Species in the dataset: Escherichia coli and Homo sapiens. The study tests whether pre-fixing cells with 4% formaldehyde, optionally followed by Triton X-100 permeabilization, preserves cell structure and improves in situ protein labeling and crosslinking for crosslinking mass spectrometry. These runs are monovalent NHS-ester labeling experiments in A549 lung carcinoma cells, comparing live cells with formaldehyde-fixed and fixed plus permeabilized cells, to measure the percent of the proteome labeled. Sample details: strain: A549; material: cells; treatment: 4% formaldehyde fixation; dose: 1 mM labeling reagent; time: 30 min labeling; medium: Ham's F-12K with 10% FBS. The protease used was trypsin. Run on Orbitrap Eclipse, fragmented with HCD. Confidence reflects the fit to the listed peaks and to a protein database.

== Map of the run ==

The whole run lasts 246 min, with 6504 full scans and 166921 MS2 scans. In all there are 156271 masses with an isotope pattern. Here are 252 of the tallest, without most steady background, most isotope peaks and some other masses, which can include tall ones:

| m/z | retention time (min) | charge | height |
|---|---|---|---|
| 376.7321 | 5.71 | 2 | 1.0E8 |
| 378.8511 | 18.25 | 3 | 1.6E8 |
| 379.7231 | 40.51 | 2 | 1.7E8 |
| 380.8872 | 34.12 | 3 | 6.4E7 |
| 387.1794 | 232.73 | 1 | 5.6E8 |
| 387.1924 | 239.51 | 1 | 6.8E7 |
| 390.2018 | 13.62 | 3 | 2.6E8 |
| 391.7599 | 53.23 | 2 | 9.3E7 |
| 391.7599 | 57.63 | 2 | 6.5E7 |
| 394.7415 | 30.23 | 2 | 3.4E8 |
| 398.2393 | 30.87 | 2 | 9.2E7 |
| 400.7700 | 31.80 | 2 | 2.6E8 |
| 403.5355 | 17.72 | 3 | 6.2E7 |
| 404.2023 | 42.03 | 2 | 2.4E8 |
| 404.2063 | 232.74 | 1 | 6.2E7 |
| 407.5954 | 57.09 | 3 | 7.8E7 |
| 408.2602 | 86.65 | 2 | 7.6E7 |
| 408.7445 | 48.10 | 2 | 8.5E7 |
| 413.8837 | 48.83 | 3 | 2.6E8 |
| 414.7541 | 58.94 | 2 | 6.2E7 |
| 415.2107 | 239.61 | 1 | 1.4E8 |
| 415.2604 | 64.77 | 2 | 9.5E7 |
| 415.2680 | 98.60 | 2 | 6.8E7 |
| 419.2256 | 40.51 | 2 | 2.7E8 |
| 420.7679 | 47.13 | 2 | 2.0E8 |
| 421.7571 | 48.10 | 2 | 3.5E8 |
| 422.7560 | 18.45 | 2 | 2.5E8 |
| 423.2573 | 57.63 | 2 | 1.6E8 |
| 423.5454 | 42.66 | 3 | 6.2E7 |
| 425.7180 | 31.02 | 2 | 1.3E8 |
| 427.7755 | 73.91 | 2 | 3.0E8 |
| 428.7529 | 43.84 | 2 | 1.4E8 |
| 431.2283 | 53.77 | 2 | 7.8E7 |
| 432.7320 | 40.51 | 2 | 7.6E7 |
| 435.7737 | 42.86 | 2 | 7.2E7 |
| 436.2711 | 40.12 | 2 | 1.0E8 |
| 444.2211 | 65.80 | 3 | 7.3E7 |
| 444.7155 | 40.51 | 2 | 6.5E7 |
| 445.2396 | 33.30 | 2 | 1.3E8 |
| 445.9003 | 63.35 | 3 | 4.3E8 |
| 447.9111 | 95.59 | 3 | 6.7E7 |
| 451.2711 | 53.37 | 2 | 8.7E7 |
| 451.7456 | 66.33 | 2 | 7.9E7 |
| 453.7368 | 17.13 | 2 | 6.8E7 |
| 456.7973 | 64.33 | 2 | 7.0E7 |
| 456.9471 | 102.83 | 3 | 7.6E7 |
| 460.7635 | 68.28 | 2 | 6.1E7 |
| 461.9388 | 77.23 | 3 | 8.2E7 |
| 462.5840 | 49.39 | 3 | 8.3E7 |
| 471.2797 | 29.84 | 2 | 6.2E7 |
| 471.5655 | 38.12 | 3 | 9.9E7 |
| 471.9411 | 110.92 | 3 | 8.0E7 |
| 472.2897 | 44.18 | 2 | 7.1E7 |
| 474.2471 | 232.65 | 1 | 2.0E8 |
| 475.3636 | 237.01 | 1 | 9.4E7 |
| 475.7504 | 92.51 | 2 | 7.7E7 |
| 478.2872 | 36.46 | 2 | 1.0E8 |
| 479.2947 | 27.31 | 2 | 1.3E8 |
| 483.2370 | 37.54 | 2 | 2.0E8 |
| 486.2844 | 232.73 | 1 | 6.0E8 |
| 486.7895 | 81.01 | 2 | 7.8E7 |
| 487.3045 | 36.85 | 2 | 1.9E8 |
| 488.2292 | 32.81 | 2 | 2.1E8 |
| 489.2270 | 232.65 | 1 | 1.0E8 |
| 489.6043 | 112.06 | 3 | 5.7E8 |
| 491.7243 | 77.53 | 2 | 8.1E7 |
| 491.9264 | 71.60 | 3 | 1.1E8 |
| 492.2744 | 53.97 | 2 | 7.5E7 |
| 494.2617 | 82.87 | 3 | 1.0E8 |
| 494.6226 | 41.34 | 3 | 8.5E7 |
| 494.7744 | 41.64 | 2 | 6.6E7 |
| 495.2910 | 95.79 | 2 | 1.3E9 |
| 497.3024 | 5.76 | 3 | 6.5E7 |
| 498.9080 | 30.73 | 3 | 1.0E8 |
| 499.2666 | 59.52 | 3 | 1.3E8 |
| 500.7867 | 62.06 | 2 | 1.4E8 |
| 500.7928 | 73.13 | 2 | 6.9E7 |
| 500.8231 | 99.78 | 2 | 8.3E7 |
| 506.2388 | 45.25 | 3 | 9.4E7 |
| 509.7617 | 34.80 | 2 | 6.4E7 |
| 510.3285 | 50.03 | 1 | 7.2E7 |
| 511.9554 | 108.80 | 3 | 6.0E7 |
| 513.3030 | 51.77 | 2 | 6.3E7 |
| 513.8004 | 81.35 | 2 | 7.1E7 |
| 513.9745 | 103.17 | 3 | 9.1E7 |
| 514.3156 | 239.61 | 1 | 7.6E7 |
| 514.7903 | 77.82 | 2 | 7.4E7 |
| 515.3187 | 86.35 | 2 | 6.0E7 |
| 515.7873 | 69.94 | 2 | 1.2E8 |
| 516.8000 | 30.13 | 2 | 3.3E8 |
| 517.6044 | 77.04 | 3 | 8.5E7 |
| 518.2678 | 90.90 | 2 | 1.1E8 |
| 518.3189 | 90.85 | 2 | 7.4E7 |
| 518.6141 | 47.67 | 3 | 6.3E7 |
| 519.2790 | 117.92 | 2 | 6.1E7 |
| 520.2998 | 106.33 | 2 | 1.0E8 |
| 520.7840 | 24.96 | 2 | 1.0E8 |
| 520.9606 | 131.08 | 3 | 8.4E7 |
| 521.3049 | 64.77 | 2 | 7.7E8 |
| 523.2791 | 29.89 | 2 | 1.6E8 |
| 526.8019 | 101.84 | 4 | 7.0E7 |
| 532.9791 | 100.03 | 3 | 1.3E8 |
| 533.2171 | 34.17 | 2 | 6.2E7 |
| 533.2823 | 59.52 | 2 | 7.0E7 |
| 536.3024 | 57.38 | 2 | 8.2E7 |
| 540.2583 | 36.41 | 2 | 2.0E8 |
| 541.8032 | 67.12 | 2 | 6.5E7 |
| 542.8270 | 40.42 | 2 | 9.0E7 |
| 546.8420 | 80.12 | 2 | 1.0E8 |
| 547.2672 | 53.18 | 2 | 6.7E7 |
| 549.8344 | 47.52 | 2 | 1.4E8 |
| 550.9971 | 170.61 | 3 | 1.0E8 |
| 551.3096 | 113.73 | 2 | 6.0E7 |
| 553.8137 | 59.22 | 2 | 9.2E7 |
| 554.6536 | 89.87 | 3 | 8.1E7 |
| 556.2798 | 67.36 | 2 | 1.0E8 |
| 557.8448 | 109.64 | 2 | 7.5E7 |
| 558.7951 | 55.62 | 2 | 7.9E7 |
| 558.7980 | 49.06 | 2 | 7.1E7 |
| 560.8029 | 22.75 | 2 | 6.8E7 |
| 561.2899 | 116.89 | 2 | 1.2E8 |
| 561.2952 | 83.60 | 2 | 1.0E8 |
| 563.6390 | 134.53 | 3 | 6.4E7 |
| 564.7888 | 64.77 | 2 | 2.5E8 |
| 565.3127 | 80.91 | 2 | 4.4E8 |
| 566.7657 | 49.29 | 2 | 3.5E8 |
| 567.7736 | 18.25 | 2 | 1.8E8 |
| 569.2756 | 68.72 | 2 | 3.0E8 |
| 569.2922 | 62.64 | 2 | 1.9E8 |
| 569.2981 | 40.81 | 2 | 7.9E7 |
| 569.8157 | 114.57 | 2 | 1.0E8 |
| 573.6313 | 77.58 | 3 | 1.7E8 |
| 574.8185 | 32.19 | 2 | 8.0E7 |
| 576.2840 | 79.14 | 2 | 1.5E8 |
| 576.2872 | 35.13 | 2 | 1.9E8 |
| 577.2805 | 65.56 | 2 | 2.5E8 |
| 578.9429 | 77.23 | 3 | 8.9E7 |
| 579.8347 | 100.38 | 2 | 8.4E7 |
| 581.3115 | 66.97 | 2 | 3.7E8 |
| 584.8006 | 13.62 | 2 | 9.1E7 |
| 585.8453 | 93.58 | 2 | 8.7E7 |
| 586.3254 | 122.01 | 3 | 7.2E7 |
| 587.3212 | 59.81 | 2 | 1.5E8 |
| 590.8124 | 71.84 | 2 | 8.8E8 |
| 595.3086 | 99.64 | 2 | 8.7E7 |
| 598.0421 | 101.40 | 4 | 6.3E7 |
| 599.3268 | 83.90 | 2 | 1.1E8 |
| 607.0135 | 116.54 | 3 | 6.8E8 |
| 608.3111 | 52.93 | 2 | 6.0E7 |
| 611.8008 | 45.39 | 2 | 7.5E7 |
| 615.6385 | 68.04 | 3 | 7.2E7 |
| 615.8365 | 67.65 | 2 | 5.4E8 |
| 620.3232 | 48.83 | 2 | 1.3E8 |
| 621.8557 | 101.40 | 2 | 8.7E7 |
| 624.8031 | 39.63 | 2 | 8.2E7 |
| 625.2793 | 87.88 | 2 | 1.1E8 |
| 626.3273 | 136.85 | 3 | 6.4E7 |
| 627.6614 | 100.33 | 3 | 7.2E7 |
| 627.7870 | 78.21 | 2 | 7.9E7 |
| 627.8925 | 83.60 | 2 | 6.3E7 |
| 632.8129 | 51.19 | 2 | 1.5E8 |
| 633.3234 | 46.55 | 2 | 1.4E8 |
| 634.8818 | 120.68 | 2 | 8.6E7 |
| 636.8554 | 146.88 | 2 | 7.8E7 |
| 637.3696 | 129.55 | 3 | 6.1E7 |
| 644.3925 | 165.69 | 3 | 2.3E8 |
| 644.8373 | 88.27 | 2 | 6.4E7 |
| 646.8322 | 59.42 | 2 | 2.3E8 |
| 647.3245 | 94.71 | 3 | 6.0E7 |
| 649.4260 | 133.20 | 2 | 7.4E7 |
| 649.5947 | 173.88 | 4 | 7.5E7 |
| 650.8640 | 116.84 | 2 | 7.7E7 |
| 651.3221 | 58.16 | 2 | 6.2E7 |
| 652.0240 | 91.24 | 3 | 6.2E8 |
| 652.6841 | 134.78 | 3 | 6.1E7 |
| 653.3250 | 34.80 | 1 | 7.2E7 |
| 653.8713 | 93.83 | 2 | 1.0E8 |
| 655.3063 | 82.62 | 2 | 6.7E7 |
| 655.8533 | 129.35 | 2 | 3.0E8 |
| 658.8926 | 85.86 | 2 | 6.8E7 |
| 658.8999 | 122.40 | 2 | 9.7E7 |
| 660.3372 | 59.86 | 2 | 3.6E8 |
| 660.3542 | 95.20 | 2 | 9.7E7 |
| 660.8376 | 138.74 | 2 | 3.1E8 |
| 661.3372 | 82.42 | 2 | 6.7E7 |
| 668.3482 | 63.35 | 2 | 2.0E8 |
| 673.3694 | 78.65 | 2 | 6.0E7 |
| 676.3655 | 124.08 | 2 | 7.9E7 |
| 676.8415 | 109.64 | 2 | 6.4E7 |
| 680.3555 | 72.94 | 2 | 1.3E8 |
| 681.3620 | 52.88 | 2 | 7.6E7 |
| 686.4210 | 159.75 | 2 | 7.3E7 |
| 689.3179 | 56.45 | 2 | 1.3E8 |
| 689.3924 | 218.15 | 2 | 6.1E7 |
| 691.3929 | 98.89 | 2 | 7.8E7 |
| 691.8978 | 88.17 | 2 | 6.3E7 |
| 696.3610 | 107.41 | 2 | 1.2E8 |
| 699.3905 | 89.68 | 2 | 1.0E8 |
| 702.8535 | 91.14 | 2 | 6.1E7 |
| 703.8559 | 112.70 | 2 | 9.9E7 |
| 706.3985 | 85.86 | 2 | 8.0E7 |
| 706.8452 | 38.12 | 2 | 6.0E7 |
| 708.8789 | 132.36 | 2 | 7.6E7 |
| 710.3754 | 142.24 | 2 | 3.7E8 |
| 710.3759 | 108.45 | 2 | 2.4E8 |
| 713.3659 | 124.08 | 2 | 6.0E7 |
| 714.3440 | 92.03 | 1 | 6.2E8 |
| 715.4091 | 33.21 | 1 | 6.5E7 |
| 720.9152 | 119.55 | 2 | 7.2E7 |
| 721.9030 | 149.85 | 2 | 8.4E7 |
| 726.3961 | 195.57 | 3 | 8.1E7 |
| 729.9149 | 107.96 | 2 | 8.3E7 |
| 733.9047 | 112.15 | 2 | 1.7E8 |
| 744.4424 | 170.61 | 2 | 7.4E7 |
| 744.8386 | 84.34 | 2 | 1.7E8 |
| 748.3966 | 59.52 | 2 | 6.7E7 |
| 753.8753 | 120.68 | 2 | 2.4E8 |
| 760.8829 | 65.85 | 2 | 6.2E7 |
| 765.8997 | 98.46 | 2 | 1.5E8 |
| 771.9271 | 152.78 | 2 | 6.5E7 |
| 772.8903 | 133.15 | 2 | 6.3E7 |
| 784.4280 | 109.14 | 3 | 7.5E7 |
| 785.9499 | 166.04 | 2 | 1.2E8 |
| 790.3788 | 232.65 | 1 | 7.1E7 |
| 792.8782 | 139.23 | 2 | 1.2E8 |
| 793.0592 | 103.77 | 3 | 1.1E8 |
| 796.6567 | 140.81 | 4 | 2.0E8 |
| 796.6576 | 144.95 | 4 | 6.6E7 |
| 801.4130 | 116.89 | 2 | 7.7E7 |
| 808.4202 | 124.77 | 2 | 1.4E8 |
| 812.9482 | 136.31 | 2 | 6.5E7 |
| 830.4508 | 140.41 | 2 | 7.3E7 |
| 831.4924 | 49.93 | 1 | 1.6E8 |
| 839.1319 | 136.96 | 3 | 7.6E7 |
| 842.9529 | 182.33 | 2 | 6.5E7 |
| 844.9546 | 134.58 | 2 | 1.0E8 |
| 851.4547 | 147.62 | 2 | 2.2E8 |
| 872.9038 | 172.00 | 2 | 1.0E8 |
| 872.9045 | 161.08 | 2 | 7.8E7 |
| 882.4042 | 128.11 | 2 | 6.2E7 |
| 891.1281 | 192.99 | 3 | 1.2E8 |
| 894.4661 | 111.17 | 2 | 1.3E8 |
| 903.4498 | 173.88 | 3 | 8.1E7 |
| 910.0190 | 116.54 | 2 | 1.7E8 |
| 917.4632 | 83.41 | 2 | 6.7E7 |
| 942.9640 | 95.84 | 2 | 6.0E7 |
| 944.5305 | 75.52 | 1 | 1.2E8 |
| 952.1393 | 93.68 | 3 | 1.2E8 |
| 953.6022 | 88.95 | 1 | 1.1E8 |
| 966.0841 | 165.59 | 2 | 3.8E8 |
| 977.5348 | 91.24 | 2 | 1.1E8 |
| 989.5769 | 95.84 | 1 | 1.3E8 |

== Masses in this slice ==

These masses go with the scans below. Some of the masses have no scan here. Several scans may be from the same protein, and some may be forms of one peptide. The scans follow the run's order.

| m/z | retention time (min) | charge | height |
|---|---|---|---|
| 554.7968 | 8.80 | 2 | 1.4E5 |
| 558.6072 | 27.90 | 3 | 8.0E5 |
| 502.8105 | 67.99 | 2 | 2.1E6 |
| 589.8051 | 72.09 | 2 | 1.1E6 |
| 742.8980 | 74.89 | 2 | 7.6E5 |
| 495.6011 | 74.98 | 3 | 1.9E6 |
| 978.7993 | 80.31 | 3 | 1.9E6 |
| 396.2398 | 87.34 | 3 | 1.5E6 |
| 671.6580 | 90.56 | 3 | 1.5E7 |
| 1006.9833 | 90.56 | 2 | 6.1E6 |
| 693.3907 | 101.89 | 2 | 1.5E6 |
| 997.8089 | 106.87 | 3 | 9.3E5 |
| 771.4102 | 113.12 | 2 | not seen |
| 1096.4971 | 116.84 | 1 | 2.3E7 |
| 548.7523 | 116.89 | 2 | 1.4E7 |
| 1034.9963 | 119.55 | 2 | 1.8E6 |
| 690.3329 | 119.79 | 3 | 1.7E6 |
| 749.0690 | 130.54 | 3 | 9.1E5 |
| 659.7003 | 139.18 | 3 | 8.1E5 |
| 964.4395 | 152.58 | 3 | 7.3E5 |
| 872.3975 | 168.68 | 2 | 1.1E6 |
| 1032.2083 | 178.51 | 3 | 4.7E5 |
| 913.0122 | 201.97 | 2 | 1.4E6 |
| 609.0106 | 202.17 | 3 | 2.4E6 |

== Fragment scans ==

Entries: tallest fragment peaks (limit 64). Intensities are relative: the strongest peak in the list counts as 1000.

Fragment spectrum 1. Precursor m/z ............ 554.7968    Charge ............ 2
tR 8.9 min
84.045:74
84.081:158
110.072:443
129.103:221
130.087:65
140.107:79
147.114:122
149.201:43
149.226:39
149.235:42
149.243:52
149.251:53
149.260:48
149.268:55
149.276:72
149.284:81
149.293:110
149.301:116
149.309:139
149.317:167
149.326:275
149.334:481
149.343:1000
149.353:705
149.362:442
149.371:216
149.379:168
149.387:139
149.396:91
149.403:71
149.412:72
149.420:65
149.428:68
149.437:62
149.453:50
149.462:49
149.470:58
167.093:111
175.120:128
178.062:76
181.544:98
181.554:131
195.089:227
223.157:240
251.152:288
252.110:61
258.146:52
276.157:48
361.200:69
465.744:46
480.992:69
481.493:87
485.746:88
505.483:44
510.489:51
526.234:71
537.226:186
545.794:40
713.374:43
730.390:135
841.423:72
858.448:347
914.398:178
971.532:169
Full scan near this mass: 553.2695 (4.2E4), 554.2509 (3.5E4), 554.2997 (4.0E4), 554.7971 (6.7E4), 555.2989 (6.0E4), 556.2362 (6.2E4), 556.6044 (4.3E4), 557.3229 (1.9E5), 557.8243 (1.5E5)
Sequence: HLQGGEK(+56.03)QR [highly likely, 85%]
Protein: Cell cycle and apoptosis regulator protein 2 (CCAR2, Q8N163)
Marked peaks:
175.12: y1
730.39: y6
858.45: y7
971.53: y8
251.15: b2
841.42: y7-NH3
361.20: b3-H2O
223.16: a2
545.79: p-H2O++
84.05: imm. E-H2O
110.07: imm. H

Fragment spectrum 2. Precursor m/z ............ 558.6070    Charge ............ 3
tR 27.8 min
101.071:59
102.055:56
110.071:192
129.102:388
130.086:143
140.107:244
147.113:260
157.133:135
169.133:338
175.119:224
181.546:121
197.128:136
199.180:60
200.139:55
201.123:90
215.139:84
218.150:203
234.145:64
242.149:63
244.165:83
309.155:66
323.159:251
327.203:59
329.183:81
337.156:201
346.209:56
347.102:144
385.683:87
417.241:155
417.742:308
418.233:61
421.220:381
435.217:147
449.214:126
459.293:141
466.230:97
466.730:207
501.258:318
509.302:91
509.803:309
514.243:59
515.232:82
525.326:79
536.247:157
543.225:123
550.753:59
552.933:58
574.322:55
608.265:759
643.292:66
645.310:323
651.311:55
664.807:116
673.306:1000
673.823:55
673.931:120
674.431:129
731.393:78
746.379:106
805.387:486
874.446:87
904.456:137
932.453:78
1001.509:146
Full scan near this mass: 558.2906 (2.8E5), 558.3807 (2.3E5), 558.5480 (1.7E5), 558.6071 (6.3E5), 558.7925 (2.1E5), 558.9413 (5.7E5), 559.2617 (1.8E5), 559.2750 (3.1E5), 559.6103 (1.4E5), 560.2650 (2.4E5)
Sequence: RYESHPVC(+57.02)ADLQAK [almost certain, 99%]
Protein: MICOS complex subunit MIC19 (CHCHD3, Q9NX63)
Marked peaks:
147.11: y1
218.15: y2
346.21: y3
459.29: y4
574.32: y5
805.39: y7
904.46: y8
1001.51: y9
501.26: y9++
449.21: b3
536.25: b4
673.31: b5
337.16: b5++
385.68: b6++
435.22: b7++
515.23: b8++
550.75: b9++
608.27: b10++
664.81: b11++
129.10: y1-H2O
130.09: y1-NH3
200.14: y2-H2O
201.12: y2-NH3
329.18: y3-NH3
421.22: a3
645.31: a5
552.93: p-NH3+++
169.13: int PV-CO
197.13: int PV
242.15: int LQ
347.10: int C(+57.02)AD
543.23: int PVC(+57.02)AD
101.07: imm. Q
102.06: imm. E
110.07: imm. H

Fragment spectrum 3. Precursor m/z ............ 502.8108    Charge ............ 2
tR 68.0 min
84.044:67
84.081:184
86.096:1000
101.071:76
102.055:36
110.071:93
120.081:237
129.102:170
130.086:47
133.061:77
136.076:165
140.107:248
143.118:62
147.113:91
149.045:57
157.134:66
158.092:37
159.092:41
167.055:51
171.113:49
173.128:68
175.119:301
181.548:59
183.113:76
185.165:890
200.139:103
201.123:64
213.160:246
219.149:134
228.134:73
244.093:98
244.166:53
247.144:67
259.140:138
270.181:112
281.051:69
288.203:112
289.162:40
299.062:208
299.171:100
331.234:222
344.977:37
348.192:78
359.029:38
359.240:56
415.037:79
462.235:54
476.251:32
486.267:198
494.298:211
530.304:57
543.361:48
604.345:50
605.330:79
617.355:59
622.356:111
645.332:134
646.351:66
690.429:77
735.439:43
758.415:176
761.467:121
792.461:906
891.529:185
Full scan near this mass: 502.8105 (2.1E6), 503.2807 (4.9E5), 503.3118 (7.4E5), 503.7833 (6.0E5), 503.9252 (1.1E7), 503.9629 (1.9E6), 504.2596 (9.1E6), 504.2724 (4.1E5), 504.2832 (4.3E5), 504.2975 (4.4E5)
Sequence: IVGLQYK(+56.03)K [highly likely, 90%]
Protein: DNA topoisomerase 2-alpha (TOP2A, P11388) (or a close relative)
Marked peaks:
147.11: y1
331.23: y2
494.30: y3
622.36: y4
735.44: y5
792.46: y6
891.53: y7
213.16: b2
270.18: b3
129.10: y1-H2O
130.09: y1-NH3
604.35: y4-H2O
605.33: y4-NH3
185.17: a2
143.12: int GL-CO
171.11: int GL
299.17: int GLQ
348.19: int YK(+56.03)
462.24: int GLQY
476.25: int QYK(+56.03)
84.04: imm. Q-NH3
84.08: imm. K-NH3
86.10: imm. L/I
101.07: imm. Q
136.08: imm. Y

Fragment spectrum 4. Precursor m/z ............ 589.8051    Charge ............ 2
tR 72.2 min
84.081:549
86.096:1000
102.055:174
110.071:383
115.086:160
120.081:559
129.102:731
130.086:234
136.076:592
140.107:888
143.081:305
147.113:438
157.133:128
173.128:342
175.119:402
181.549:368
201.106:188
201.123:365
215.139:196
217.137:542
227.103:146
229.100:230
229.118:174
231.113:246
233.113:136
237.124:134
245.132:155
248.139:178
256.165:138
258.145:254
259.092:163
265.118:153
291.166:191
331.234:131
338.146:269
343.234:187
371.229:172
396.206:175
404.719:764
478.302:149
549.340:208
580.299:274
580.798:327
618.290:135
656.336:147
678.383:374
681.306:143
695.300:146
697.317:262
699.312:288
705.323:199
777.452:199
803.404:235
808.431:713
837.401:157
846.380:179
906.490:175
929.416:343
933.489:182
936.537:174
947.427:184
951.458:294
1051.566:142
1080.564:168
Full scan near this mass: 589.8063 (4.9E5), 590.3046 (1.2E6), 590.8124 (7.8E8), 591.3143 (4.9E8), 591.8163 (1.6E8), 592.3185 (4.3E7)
Sequence: AAEEVEAK(+56.03)FK via the M+1 peak [about even, 40%]
Protein: MICOS complex subunit MIC19 (CHCHD3, Q9NX63), if the peptide is right
Marked peaks:
147.11: y1
478.30: y3
549.34: y4
678.38: y5
777.45: y6
906.49: y7
143.08: b2
129.10: y1-H2O
130.09: y1-NH3
115.09: a2
580.30: p-H2O++
580.80: p-NH3++
84.08: imm. K-NH3
102.06: imm. E
120.08: imm. F

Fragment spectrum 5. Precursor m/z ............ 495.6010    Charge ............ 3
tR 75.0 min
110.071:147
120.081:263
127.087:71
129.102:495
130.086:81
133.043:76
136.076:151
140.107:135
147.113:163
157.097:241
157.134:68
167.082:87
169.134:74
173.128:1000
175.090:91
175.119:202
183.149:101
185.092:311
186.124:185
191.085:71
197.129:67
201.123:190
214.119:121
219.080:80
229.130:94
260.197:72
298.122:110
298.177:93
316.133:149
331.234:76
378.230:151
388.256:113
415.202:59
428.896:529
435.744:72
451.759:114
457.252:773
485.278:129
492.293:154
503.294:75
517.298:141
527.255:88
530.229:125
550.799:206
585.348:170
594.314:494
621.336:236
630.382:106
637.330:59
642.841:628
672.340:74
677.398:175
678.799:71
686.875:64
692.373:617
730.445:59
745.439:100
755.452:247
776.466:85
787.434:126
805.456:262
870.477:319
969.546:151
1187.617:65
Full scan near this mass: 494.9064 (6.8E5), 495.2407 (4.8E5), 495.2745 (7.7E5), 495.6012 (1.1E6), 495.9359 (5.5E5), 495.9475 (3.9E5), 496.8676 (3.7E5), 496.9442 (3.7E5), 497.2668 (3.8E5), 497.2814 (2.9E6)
Sequence: SIPSMVDGLKPGQR [almost certain, 99%]
Protein: DNA topoisomerase 2-alpha (TOP2A, P11388)
Marked peaks:
175.12: y1
457.25: y4
229.13: y4++
585.35: y5
755.45: y7
378.23: y7++
870.48: y8
435.74: y8++
969.55: y9
485.28: y9++
550.80: y10++
1187.62: y11
594.31: y11++
642.84: y12++
428.90: y12+++
201.12: b2
298.18: b3
173.13: a2
157.10: int PS-CO
167.08: int PS-H2O
185.09: int PS
191.09: int SM-CO
219.08: int SM
298.12: int PSM-H2O
316.13: int PSM
415.20: int PSMV
530.23: int PSMVD
Apparently also in the isolation window: GYHYATC(+57.02)LEGALK (3+, m/z 494.91): y1 147.11, y2 260.20, y3 331.23, y4 388.26, y5 517.30, y6 630.38

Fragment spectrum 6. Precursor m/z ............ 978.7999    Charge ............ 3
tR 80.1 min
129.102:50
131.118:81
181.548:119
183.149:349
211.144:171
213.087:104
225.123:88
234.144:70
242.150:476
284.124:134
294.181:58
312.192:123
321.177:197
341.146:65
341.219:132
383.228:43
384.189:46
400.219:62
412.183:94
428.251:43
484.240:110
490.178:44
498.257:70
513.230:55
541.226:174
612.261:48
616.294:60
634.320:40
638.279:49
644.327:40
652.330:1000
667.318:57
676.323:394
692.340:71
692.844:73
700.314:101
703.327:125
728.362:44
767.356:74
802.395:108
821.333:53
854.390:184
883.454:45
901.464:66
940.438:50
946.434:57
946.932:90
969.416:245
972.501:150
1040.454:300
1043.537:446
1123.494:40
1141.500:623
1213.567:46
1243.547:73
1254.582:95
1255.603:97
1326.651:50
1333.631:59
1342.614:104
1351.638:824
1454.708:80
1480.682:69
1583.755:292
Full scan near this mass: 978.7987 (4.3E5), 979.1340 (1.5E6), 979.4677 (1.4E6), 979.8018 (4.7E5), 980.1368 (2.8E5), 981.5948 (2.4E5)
Sequence: IQVSSEKEAAPDAGAEPITADSDPAYSSK [almost certain, 99%]
Protein: Cell cycle and apoptosis regulator protein 2 (CCAR2, Q8N163)
Marked peaks:
234.14: y2
321.18: y3
484.24: y4
652.33: y6
767.36: y7
854.39: y8
969.42: y9
1040.45: y10
1141.50: y11
1254.58: y12
1351.64: y13
676.32: y13++
1480.68: y14
946.43: y19++
242.15: b2
341.22: b3
428.25: b4
644.33: b6
901.46: b8
972.50: b9
1043.54: b10
1326.65: b13
692.34: b14++
1454.71: b15
1583.76: b16
129.10: y1-H2O
634.32: y6-H2O
1123.49: y11-H2O
1333.63: y13-H2O
667.32: y13-H2O++
225.12: b2-NH3
498.26: b5-NH3
883.45: b8-H2O
1342.61: b27-NH3++
183.15: int PI-CO
211.14: int PI
213.09: int PD
284.12: int APD
294.18: int PIT-H2O
312.19: int PIT
341.15: int PDAG
383.23: int PITA
400.22: int KEAA
412.18: int PDAGA
541.23: int PDAGAE
692.84: b14++ isotope
946.93: y19++ isotope

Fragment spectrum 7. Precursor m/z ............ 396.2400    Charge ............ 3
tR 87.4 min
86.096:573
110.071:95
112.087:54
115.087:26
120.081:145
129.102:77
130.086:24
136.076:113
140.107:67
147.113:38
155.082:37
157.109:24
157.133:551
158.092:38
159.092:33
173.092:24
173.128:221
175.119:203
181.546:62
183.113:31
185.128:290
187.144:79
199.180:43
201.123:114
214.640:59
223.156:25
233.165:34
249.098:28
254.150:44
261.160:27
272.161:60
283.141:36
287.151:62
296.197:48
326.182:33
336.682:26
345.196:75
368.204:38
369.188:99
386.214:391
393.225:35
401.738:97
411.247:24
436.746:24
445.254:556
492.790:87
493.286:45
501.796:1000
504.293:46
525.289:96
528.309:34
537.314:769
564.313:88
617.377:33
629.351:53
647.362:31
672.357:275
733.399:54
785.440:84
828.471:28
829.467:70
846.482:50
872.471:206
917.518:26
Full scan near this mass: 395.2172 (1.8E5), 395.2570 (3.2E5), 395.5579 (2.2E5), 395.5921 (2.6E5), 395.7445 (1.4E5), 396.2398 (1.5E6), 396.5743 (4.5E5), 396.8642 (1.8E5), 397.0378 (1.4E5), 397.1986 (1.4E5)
Sequence: LALSLFRPGGR [almost certain, 99%]
Protein: Splicing factor, arginine/serine-rich 19 (SCAF1, Q9H7N4)
Marked peaks:
175.12: y1
386.21: y4
345.20: y6++
401.74: y7++
445.25: y8++
501.80: y9++
537.31: y10++
185.13: b2
157.11: y1-H2O
158.09: y1-NH3
368.20: y4-H2O
369.19: y4-NH3
525.29: y5-NH3
672.36: y6-NH3
336.68: y6-NH3++
785.44: y7-NH3
393.23: y7-NH3++
872.47: y8-NH3
492.79: y9-H2O++
493.29: y9-NH3++
528.31: y10-H2O++
157.13: a2
155.08: int PG
173.13: int LS-CO
183.11: int LS-H2O
201.12: int LS
233.17: int LF-CO
254.15: int ALS-H2O
261.16: int LF
272.16: int ALS
504.29: int SLFR
86.10: imm. L/I
112.09: imm. R-NH3
120.08: imm. F

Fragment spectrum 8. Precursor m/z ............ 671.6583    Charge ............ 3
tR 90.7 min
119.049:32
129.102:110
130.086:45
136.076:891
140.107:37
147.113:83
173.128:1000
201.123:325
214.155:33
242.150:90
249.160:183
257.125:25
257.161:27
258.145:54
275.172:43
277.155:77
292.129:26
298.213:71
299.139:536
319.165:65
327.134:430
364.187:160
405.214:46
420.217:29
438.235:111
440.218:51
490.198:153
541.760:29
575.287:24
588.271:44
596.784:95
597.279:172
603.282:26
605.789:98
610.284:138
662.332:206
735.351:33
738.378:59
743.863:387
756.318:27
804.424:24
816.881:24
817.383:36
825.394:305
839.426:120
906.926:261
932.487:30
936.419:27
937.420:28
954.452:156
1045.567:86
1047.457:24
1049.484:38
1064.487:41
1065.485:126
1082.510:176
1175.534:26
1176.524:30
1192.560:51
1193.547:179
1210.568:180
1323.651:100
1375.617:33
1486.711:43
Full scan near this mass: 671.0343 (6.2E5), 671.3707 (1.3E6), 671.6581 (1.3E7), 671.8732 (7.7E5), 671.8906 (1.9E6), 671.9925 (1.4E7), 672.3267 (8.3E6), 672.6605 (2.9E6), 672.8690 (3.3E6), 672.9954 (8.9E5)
Sequence: SLYYYIQQDTKGDYQK [almost certain, 99%]
Protein: Annexin A2 (ANXA2, P07355) (or a close relative)
Marked peaks:
147.11: y1
275.17: y2
438.24: y3
610.28: y5
738.38: y6
839.43: y7
420.22: y7++
954.45: y8
1082.51: y9
541.76: y9++
1210.57: y10
605.79: y10++
1323.65: y11
662.33: y11++
1486.71: y12
743.86: y12++
825.39: y13++
906.93: y14++
201.12: b2
364.19: b3
129.10: y1-H2O
130.09: y1-NH3
257.16: y2-H2O
258.15: y2-NH3
937.42: y8-NH3
1065.49: y9-NH3
1192.56: y10-H2O
1193.55: y10-NH3
596.78: y10-H2O++
597.28: y10-NH3++
735.35: y12-NH3++
816.88: y13-NH3++
173.13: a2
214.16: int IQ-CO
242.15: int IQ
249.16: int LY-CO
257.13: int QQ
277.16: int LY
292.13: int YQ
299.14: int YY-CO
327.13: int YY
405.21: int YIQ
440.22: int LYY
490.20: int YYY
603.28: int LYYY
136.08: imm. Y
817.38: y13-NH3++ isotope

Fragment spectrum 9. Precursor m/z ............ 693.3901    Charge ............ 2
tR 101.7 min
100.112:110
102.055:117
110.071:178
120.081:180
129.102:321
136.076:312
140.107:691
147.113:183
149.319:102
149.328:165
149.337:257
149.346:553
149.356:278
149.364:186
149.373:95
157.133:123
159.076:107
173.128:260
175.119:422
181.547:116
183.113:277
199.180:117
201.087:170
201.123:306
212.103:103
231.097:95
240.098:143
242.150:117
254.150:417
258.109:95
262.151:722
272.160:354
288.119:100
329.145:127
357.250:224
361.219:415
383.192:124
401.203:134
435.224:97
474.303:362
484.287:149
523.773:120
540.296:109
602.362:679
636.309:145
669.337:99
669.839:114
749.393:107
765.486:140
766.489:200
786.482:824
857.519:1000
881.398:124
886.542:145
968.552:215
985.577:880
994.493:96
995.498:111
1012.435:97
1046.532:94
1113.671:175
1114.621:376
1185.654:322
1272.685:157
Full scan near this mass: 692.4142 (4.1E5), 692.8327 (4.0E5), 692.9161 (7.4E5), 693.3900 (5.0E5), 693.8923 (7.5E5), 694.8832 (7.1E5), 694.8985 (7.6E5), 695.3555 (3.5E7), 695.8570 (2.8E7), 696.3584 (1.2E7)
Sequence: LSAEQAK(+56.03)QLVSR [highly likely, 90%]
Protein: Cell cycle and apoptosis regulator protein 2 (CCAR2, Q8N163)
Marked peaks:
175.12: y1
262.15: y2
361.22: y3
474.30: y4
602.36: y5
786.48: y6
857.52: y7
985.58: y8
1114.62: y9
1185.65: y10
1272.69: y11
201.12: b2
272.16: b3
401.20: b4
968.55: y8-NH3
484.29: y8-H2O++
183.11: b2-H2O
254.15: b3-H2O
383.19: b4-H2O
173.13: a2
159.08: int SA
201.09: int AE
240.10: int EQ-H2O
242.15: int QL
258.11: int EQ
288.12: int SAE
329.15: int AEQ
102.06: imm. E

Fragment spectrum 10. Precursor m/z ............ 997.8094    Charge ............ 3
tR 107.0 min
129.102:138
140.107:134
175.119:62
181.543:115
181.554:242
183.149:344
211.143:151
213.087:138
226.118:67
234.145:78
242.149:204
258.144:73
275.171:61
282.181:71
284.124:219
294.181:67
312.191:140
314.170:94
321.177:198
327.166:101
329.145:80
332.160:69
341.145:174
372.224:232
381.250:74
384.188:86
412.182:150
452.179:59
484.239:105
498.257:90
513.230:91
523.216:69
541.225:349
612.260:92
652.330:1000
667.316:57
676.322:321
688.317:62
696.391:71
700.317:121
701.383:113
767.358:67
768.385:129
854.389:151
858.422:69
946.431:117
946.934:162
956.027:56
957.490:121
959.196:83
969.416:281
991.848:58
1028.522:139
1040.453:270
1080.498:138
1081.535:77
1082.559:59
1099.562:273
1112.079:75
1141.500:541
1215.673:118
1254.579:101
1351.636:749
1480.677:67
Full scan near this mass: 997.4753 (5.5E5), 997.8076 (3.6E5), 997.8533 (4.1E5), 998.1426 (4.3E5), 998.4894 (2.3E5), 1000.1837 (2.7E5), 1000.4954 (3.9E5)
Sequence: IQVSSEK(+56.03)EAAPDAGAEPITADSDPAYSSK via the M+1 peak [highly likely, 90%]
Protein: Cell cycle and apoptosis regulator protein 2 (CCAR2, Q8N163)
Marked peaks:
234.15: y2
321.18: y3
484.24: y4
652.33: y6
767.36: y7
854.39: y8
969.42: y9
1040.45: y10
1141.50: y11
1254.58: y12
1351.64: y13
676.32: y13++
1480.68: y14
946.43: y19++
242.15: b2
957.49: b8
1028.52: b9
1099.56: b10
129.10: y1-H2O
667.32: y13-H2O++
498.26: b5-NH3
183.15: int PI-CO
211.14: int PI
213.09: int PD
284.12: int APD
294.18: int PIT-H2O
312.19: int PIT
314.17: int EK(+56.03)
329.15: int AGAE
332.16: int PAY
341.15: int PDAG
412.18: int PDAGA
541.23: int PDAGAE
946.93: y19++ isotope

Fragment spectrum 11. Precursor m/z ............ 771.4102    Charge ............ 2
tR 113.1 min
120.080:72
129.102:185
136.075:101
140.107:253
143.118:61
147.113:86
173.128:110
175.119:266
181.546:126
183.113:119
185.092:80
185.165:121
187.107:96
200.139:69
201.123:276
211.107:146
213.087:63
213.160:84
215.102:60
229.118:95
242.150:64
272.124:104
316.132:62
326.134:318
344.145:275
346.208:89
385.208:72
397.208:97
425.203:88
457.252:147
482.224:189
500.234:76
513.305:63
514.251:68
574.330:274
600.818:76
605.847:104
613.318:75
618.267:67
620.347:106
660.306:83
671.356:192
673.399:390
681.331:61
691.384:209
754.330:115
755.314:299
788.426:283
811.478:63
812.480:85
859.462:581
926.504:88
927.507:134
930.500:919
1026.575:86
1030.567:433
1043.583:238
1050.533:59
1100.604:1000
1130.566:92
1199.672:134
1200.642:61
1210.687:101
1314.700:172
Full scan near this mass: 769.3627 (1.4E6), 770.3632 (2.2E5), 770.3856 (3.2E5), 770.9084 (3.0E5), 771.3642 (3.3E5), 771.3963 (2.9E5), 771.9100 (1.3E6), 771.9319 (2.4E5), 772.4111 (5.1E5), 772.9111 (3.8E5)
Sequence: SIPSMVDGLK(+57.02)PGQR [less likely, 35%]
Protein: DNA topoisomerase 2-alpha (TOP2A, P11388), if the peptide is right
Marked peaks:
175.12: y1
457.25: y4
812.48: y7
927.51: y8
1026.58: y9
671.36: y12++
201.12: b2
385.21: b4
183.11: b2-H2O
173.13: a2

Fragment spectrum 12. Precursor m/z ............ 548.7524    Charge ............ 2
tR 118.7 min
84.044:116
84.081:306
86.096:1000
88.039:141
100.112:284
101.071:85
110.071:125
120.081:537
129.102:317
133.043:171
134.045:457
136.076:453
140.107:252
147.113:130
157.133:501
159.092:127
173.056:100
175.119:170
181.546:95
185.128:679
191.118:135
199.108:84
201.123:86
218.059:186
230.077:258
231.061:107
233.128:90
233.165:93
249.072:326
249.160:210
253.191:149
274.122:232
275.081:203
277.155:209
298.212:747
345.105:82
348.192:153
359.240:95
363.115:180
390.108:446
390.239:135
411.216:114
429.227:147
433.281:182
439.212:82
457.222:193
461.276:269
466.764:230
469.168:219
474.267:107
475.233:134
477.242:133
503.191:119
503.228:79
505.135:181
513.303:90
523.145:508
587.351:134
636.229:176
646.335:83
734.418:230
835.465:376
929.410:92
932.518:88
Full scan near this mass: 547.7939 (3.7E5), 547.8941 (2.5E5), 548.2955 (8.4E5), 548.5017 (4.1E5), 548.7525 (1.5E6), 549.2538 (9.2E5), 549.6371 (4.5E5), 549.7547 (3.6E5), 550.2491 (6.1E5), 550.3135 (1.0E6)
Sequence: ALLYLC(+57.02)GGDD [almost certain, 99%]
Protein: Annexin A2 (ANXA2, P07355) (or a close relative)
Marked peaks:
134.05: y1
249.07: y2
363.12: y4
523.15: y5
636.23: y6
185.13: b2
298.21: b3
461.28: b4
231.06: y2-H2O
345.11: y4-H2O
505.14: y5-H2O
157.13: a2
433.28: a4
230.08: int GGD
275.08: int C(+57.02)GG
390.11: int C(+57.02)GGD
390.24: int LLY
86.10: imm. L/I
88.04: imm. D
133.04: imm. C(cam)
136.08: imm. Y

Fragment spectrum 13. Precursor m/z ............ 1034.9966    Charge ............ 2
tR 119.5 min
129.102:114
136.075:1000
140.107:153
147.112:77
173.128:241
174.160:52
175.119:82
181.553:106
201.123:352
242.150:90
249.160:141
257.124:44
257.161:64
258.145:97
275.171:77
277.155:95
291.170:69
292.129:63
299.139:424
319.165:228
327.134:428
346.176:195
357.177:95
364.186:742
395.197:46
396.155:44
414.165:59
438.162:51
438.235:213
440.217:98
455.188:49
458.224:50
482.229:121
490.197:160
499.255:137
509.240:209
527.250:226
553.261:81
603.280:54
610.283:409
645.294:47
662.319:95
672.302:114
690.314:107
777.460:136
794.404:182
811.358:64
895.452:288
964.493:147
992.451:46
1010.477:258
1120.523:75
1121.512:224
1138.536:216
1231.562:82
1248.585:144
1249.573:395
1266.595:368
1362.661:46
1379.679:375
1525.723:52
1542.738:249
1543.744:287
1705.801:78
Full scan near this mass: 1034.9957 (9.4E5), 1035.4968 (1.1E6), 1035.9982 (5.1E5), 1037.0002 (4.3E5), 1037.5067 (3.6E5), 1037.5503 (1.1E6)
Compared with scan 8, the neutral mass is about 56.03 Da heavier. Recurring here: that scan's b2, b3, y1, y2, y3 and y5. Shifted by that mass: that scan's y6 to 794.40, y7 to 895.45, y8 to 1010.48, y9 to 1138.54, y10 to 1266.60.
Sequence: SLYYYIQQDTK(+56.03)GDYQK [highly likely, 90%]
Protein: Annexin A2 (ANXA2, P07355) (or a close relative)
Marked peaks:
147.11: y1
275.17: y2
438.24: y3
553.26: y4
610.28: y5
794.40: y6
895.45: y7
1010.48: y8
1138.54: y9
1266.60: y10
1379.68: y11
1542.74: y12
1705.80: y13
201.12: b2
364.19: b3
527.25: b4
690.31: b5
129.10: y1-H2O
257.16: y2-H2O
258.15: y2-NH3
1120.52: y9-H2O
1121.51: y9-NH3
1248.59: y10-H2O
1249.57: y10-NH3
1362.66: y11-NH3
1525.72: y12-NH3
346.18: b3-H2O
509.24: b4-H2O
672.30: b5-H2O
173.13: a2
499.26: a4
662.32: a5
242.15: int IQ
249.16: int LY-CO
257.12: int QQ
277.16: int LY
292.13: int YQ
299.14: int YY-CO
327.13: int YY
357.18: int K(+56.03)GD
440.22: int LYY
458.22: int DTK(+56.03)G
490.20: int YYY
603.28: int LYYY
136.08: imm. Y
1543.74: y12 isotope

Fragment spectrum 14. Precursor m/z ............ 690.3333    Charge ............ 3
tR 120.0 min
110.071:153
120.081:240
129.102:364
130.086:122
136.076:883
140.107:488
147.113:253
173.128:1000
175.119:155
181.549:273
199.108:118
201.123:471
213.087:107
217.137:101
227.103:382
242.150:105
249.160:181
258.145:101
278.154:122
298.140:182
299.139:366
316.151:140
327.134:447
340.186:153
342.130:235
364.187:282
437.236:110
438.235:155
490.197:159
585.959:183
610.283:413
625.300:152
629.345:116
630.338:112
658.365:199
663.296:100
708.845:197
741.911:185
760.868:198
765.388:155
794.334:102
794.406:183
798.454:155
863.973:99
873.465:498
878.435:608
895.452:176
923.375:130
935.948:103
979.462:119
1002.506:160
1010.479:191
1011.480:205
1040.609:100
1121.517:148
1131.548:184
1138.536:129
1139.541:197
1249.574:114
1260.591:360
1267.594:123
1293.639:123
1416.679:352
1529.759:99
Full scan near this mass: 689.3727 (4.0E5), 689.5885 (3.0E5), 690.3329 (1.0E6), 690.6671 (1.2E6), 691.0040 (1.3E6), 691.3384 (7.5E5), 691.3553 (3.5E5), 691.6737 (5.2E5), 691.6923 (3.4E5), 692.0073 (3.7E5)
The same neutral mass as scan 13, in a different charge state. Recurring here: scan 13's b3, y1, y3, y5, y6, y7, y8 and y9.
Sequence: SLYYYIQQDTK(+56.03)GDYQK [highly likely, 90%]
Protein: Annexin A2 (ANXA2, P07355) (or a close relative)
Marked peaks:
147.11: y1
438.24: y3
610.28: y5
794.41: y6
895.45: y7
1010.48: y8
1138.54: y9
201.12: b2
364.19: b3
129.10: y1-H2O
130.09: y1-NH3
258.15: y2-NH3
1121.52: y9-NH3
1249.57: y10-NH3
173.13: a2
490.20: int YYY
136.08: imm. Y
1011.48: y8 isotope

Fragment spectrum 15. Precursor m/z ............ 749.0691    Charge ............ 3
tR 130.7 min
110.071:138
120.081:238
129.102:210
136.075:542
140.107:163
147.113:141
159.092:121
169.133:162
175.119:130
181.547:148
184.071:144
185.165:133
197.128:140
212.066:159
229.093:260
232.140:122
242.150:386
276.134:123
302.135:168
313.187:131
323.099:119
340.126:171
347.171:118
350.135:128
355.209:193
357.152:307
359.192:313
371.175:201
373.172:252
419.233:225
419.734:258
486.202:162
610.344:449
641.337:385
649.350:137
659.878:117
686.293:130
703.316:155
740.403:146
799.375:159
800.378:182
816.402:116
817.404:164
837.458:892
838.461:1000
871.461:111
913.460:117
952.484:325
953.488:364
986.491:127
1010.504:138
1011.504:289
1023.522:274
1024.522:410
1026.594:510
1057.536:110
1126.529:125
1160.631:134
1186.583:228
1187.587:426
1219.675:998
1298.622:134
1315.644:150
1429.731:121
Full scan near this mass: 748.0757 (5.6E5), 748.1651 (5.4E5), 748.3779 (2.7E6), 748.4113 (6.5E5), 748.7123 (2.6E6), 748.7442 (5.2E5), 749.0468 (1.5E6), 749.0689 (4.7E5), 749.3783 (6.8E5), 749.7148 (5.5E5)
Sequence: AGLQDASGNLVPLEDVHIK(+56.03)GR [less likely, 35%]
Protein: Protein mono-ADP-ribosyltransferase PARP4 (PARP4, Q9UKK3), if the peptide is right
Marked peaks:
175.12: y1
232.14: y2
1219.68: y10
610.34: y10++
659.88: y11++
242.15: b3
110.07: imm. H

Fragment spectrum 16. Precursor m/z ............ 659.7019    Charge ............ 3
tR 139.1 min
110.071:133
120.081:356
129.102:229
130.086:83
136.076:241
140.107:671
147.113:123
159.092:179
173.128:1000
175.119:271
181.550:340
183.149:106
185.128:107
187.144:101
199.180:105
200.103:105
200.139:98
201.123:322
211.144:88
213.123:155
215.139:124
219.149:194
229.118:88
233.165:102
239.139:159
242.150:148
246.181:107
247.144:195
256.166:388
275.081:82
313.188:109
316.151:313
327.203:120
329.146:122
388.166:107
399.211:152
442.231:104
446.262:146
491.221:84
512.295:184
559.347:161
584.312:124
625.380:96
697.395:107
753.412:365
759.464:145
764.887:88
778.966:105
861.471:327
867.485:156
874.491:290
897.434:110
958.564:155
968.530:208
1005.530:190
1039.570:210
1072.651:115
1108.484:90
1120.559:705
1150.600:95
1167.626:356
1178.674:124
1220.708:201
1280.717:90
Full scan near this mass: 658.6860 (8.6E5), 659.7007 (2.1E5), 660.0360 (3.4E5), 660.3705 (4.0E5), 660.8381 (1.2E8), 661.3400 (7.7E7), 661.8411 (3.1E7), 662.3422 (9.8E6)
Sequence: AK(+56.03)AQELIQATNQILSHR [highly likely, 90%]
Protein: Splicing factor, arginine/serine-rich 19 (SCAF1, Q9H7N4)
Marked peaks:
175.12: y1
399.21: y3
512.30: y4
625.38: y5
867.49: y7
968.53: y8
1039.57: y9
1167.63: y10
1280.72: y11
861.47: y15++
256.17: b2
327.20: b3
584.31: b5
697.40: b6
1150.60: y10-NH3
753.41: y13-NH3++
239.14: b2-NH3
313.19: int IQA
329.15: int AQE
442.23: int AQEL
110.07: imm. H

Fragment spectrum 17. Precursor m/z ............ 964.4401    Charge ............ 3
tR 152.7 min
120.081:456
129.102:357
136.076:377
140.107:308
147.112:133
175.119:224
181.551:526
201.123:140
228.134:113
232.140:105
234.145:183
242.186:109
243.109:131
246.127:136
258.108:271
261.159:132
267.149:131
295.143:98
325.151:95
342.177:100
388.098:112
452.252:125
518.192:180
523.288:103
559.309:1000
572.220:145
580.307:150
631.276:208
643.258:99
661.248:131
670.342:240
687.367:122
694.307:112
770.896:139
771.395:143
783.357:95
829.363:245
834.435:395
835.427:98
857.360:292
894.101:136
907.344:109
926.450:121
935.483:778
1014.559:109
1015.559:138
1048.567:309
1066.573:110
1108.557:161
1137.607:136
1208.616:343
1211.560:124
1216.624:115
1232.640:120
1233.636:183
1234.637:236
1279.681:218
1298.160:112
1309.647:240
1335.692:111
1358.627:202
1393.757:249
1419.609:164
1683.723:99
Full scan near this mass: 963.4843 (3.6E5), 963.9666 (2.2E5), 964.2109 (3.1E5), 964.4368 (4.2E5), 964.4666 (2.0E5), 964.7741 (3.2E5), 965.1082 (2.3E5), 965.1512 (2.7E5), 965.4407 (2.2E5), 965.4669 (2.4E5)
Sequence: AGEMELKPFN(+0.98)GEDYTC(+57.02)ITFQPDLSK [highly likely, 90%]
Protein: DNA topoisomerase 2-alpha (TOP2A, P11388)
Marked peaks:
147.11: y1
234.15: y2
559.31: y5
687.37: y6
834.44: y7
935.48: y8
1048.57: y9
1309.65: y11
258.11: b3
518.19: b5
631.28: b6
1419.61: b13
1683.72: b15
129.10: y1-H2O
670.34: y6-NH3
201.12: int LS
242.19: int LK
661.25: int PFN(+0.98)GED
120.08: imm. F
136.08: imm. Y

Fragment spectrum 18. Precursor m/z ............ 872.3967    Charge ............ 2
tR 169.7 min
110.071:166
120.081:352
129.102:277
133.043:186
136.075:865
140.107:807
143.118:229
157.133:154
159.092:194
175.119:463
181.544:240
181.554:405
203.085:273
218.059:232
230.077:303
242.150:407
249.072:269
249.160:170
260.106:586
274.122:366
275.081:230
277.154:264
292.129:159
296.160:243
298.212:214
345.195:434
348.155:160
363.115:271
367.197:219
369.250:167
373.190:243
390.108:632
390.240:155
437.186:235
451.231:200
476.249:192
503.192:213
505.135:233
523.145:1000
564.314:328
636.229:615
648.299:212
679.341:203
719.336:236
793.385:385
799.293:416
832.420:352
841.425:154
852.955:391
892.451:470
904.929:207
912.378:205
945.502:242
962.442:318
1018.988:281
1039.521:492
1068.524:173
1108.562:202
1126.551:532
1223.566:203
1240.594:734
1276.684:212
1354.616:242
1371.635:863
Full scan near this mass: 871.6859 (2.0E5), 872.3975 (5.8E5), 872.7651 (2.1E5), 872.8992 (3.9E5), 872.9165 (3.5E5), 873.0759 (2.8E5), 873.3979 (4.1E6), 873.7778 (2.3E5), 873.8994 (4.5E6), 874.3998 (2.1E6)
Compared with scan 12, this peptide measures about 647.29 Da heavier. The peaks in common include scan 12's y2, y4, y5 and y6. Shifted by that mass: scan 12's b2 to 832.42 (b7 here), b3 to 945.50 (b8 here), b4 to 1108.56 (b9 here).
Sequence: GDYQK(+56.03)ALLYLC(+57.02)GGDD [highly likely, 90%]
Protein: Annexin A2 (ANXA2, P07355) (or a close relative)
Marked peaks:
249.07: y2
363.12: y4
523.15: y5
636.23: y6
799.29: y7
912.38: y8
648.30: b5
719.34: b6
832.42: b7
945.50: b8
1108.56: b9
505.14: y5-H2O
230.08: int GGD
275.08: int C(+57.02)GG
298.21: int ALL
369.25: int K(+56.03)AL
390.11: int C(+57.02)GGD
390.24: int LLY
437.19: int YLC(+57.02)
476.25: int YQK(+56.03)
133.04: imm. C(cam)
136.08: imm. Y

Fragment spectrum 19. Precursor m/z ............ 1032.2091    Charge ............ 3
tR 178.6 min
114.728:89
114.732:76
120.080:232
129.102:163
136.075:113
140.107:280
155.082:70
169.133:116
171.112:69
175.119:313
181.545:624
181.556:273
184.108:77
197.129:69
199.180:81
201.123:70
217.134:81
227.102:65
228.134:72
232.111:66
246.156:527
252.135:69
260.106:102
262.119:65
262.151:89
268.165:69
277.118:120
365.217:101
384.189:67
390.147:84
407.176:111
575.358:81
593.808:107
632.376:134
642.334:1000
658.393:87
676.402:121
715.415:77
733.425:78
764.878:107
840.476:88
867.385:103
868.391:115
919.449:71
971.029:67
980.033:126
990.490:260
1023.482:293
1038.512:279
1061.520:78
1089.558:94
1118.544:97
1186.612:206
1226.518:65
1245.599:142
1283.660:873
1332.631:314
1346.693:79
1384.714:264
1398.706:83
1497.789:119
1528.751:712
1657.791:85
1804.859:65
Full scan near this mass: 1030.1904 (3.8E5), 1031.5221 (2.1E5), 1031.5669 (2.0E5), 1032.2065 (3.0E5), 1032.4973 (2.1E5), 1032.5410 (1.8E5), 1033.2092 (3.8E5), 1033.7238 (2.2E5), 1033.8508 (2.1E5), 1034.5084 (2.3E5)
Sequence: NFSGTASTSLLGPPPGLLTPPVATELSQN(+0.98)AR [highly likely, 90%]
Protein: Cell cycle and apoptosis regulator protein 2 (CCAR2, Q8N163)
Marked peaks:
175.12: y1
246.16: y2
919.45: y8
990.49: y9
1089.56: y10
1186.61: y11
593.81: y11++
1283.66: y12
642.33: y12++
1384.71: y13
1497.79: y14
980.03: y19++
262.12: b2
971.03: y19-H2O++
1061.52: b11-H2O
1118.54: b12-H2O
155.08: int GP
169.13: int PV-CO
171.11: int LG
197.13: int PV
201.12: int SL
252.14: int GPP
268.17: int LGP
365.22: int LGPP
575.36: int PPPGLL
120.08: imm. F

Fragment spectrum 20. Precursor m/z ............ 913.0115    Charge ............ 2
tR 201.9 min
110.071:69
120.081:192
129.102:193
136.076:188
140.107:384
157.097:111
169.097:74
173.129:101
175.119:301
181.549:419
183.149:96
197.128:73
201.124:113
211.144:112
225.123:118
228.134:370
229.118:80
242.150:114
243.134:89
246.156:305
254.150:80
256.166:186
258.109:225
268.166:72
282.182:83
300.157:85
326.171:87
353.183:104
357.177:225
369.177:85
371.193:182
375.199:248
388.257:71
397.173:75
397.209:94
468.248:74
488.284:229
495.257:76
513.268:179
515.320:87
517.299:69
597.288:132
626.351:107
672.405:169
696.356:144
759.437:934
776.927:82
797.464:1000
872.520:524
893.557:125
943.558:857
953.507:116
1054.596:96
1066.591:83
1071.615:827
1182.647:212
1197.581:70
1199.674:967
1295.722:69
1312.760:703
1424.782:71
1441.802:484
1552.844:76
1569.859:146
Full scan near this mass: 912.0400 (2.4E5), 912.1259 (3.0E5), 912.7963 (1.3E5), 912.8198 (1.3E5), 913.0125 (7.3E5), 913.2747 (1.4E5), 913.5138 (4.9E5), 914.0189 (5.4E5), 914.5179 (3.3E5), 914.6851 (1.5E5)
Sequence: GVVQELQQAISK(+56.03)LEAR [highly likely, 90%]
Protein: Elongation factor 1-delta (EEF1D, P29692)
Marked peaks:
175.12: y1
246.16: y2
375.20: y3
488.28: y4
672.41: y5
759.44: y6
872.52: y7
943.56: y8
1071.62: y9
1199.67: y10
1312.76: y11
1441.80: y12
1569.86: y13
157.10: b2
256.17: b3
513.27: b5
626.35: b6
953.51: b9
1066.59: b10
1054.60: y9-NH3
1182.65: y10-NH3
1295.72: y11-NH3
1424.78: y12-NH3
1552.84: y13-NH3
776.93: y13-NH3++
495.26: b5-H2O
129.10: a2
173.13: int IS-CO
201.12: int IS
225.12: int EL-H2O
228.13: int VQ
242.15: int LQ
243.13: int EL
258.11: int QE
353.18: int QEL-H2O
357.18: int VQE
371.19: int QEL

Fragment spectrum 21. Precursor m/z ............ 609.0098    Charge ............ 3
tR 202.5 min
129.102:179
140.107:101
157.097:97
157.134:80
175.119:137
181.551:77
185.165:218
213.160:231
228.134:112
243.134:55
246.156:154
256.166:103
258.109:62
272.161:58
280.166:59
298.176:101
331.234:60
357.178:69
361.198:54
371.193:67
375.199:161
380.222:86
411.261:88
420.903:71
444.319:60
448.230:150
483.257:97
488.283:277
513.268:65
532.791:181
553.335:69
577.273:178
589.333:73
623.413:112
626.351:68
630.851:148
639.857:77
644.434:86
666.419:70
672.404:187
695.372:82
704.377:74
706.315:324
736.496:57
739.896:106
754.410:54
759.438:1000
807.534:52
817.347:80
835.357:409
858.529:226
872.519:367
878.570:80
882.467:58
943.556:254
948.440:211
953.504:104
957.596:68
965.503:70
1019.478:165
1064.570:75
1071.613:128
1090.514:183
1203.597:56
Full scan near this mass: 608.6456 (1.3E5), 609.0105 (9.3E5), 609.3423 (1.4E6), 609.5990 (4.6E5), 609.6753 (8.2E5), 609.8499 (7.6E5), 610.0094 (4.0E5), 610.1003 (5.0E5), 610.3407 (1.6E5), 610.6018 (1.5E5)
The same neutral mass as scan 20, in a different charge state. Shared peaks include that scan's y2, y3, y4, y5, y6, y7, y8 and y9.
Sequence: GVVQELQQAISK(+56.03)LEAR [highly likely, 90%]
Protein: Elongation factor 1-delta (EEF1D, P29692)
Marked peaks:
175.12: y1
246.16: y2
375.20: y3
488.28: y4
672.40: y5
759.44: y6
380.22: y6++
872.52: y7
943.56: y8
1071.61: y9
157.10: b2
256.17: b3
513.27: b5
626.35: b6
754.41: b7
882.47: b8
953.50: b9
129.10: a2
228.13: int VQ
243.13: int EL
258.11: int QE
272.16: int SK(+56.03)
357.18: int VQE
371.19: int QEL

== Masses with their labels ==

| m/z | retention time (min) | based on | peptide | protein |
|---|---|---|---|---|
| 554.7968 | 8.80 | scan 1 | HLQGGEK(+56.03)QR | CCAR2 |
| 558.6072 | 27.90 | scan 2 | RYESHPVC(+57.02)ADLQAK | CHCHD3 |
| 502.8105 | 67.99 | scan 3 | IVGLQYK(+56.03)K | TOP2A (or a close relative) |
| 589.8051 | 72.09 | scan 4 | AAEEVEAK(+56.03)FK via the M+1 peak (only a guess) | CHCHD3, if the peptide is right |
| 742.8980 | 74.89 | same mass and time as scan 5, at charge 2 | SIPSMVDGLKPGQR | TOP2A |
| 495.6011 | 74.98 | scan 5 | SIPSMVDGLKPGQR | TOP2A |
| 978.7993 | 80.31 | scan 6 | IQVSSEKEAAPDAGAEPITADSDPAYSSK | CCAR2 |
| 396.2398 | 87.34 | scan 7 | LALSLFRPGGR | SCAF1 |
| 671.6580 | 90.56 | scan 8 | SLYYYIQQDTKGDYQK | ANXA2 (or a close relative) |
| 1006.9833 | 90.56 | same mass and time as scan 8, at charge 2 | SLYYYIQQDTKGDYQK | ANXA2 (or a close relative) |
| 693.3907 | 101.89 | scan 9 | LSAEQAK(+56.03)QLVSR | CCAR2 |
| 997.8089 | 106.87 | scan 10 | IQVSSEK(+56.03)EAAPDAGAEPITADSDPAYSSK via the M+1 peak | CCAR2 |
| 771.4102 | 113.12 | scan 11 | SIPSMVDGLK(+57.02)PGQR (only a guess) | TOP2A, if the peptide is right |
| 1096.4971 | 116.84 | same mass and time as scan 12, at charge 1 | ALLYLC(+57.02)GGDD | ANXA2 (or a close relative) |
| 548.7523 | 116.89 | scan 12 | ALLYLC(+57.02)GGDD | ANXA2 (or a close relative) |
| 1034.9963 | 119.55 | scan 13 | SLYYYIQQDTK(+56.03)GDYQK | ANXA2 (or a close relative) |
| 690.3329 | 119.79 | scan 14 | SLYYYIQQDTK(+56.03)GDYQK | ANXA2 (or a close relative) |
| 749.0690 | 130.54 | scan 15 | AGLQDASGNLVPLEDVHIK(+56.03)GR (only a guess) | PARP4, if the peptide is right |
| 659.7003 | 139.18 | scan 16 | AK(+56.03)AQELIQATNQILSHR | SCAF1 |
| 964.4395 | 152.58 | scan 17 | AGEMELKPFN(+0.98)GEDYTC(+57.02)ITFQPDLSK | TOP2A |
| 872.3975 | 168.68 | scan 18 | GDYQK(+56.03)ALLYLC(+57.02)GGDD | ANXA2 (or a close relative) |
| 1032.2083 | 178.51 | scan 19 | NFSGTASTSLLGPPPGLLTPPVATELSQN(+0.98)AR | CCAR2 |
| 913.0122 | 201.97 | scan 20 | GVVQELQQAISK(+56.03)LEAR | EEF1D |
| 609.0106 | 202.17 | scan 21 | GVVQELQQAISK(+56.03)LEAR | EEF1D |

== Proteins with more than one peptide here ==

- Scans 1, 6, 9, 10 and 19: 4 peptides of Cell cycle and apoptosis regulator protein 2 (CCAR2, Q8N163). These scans cover residues 17-56, 281-309 and 736-747 of its 923 residues.
- Scans 3, 5 and 17: 3 peptides of DNA topoisomerase 2-alpha (TOP2A, P11388). These scans cover residues 201-225, 513-520 and 714-727 of its 1531 residues. 1 of the peptides could also come from a close relative. Scan 11 may belong here too.
- Scans 7 and 16: 2 peptides of Splicing factor, arginine/serine-rich 19 (SCAF1, Q9H7N4). These scans cover residues 405-415 and 1122-1138 of its 1312 residues.
- Scans 8, 12, 13, 14 and 18: 3 peptides of Annexin A2 (ANXA2, P07355). These scans cover residues 314-339 of its 339 residues. Each could also come from a close relative.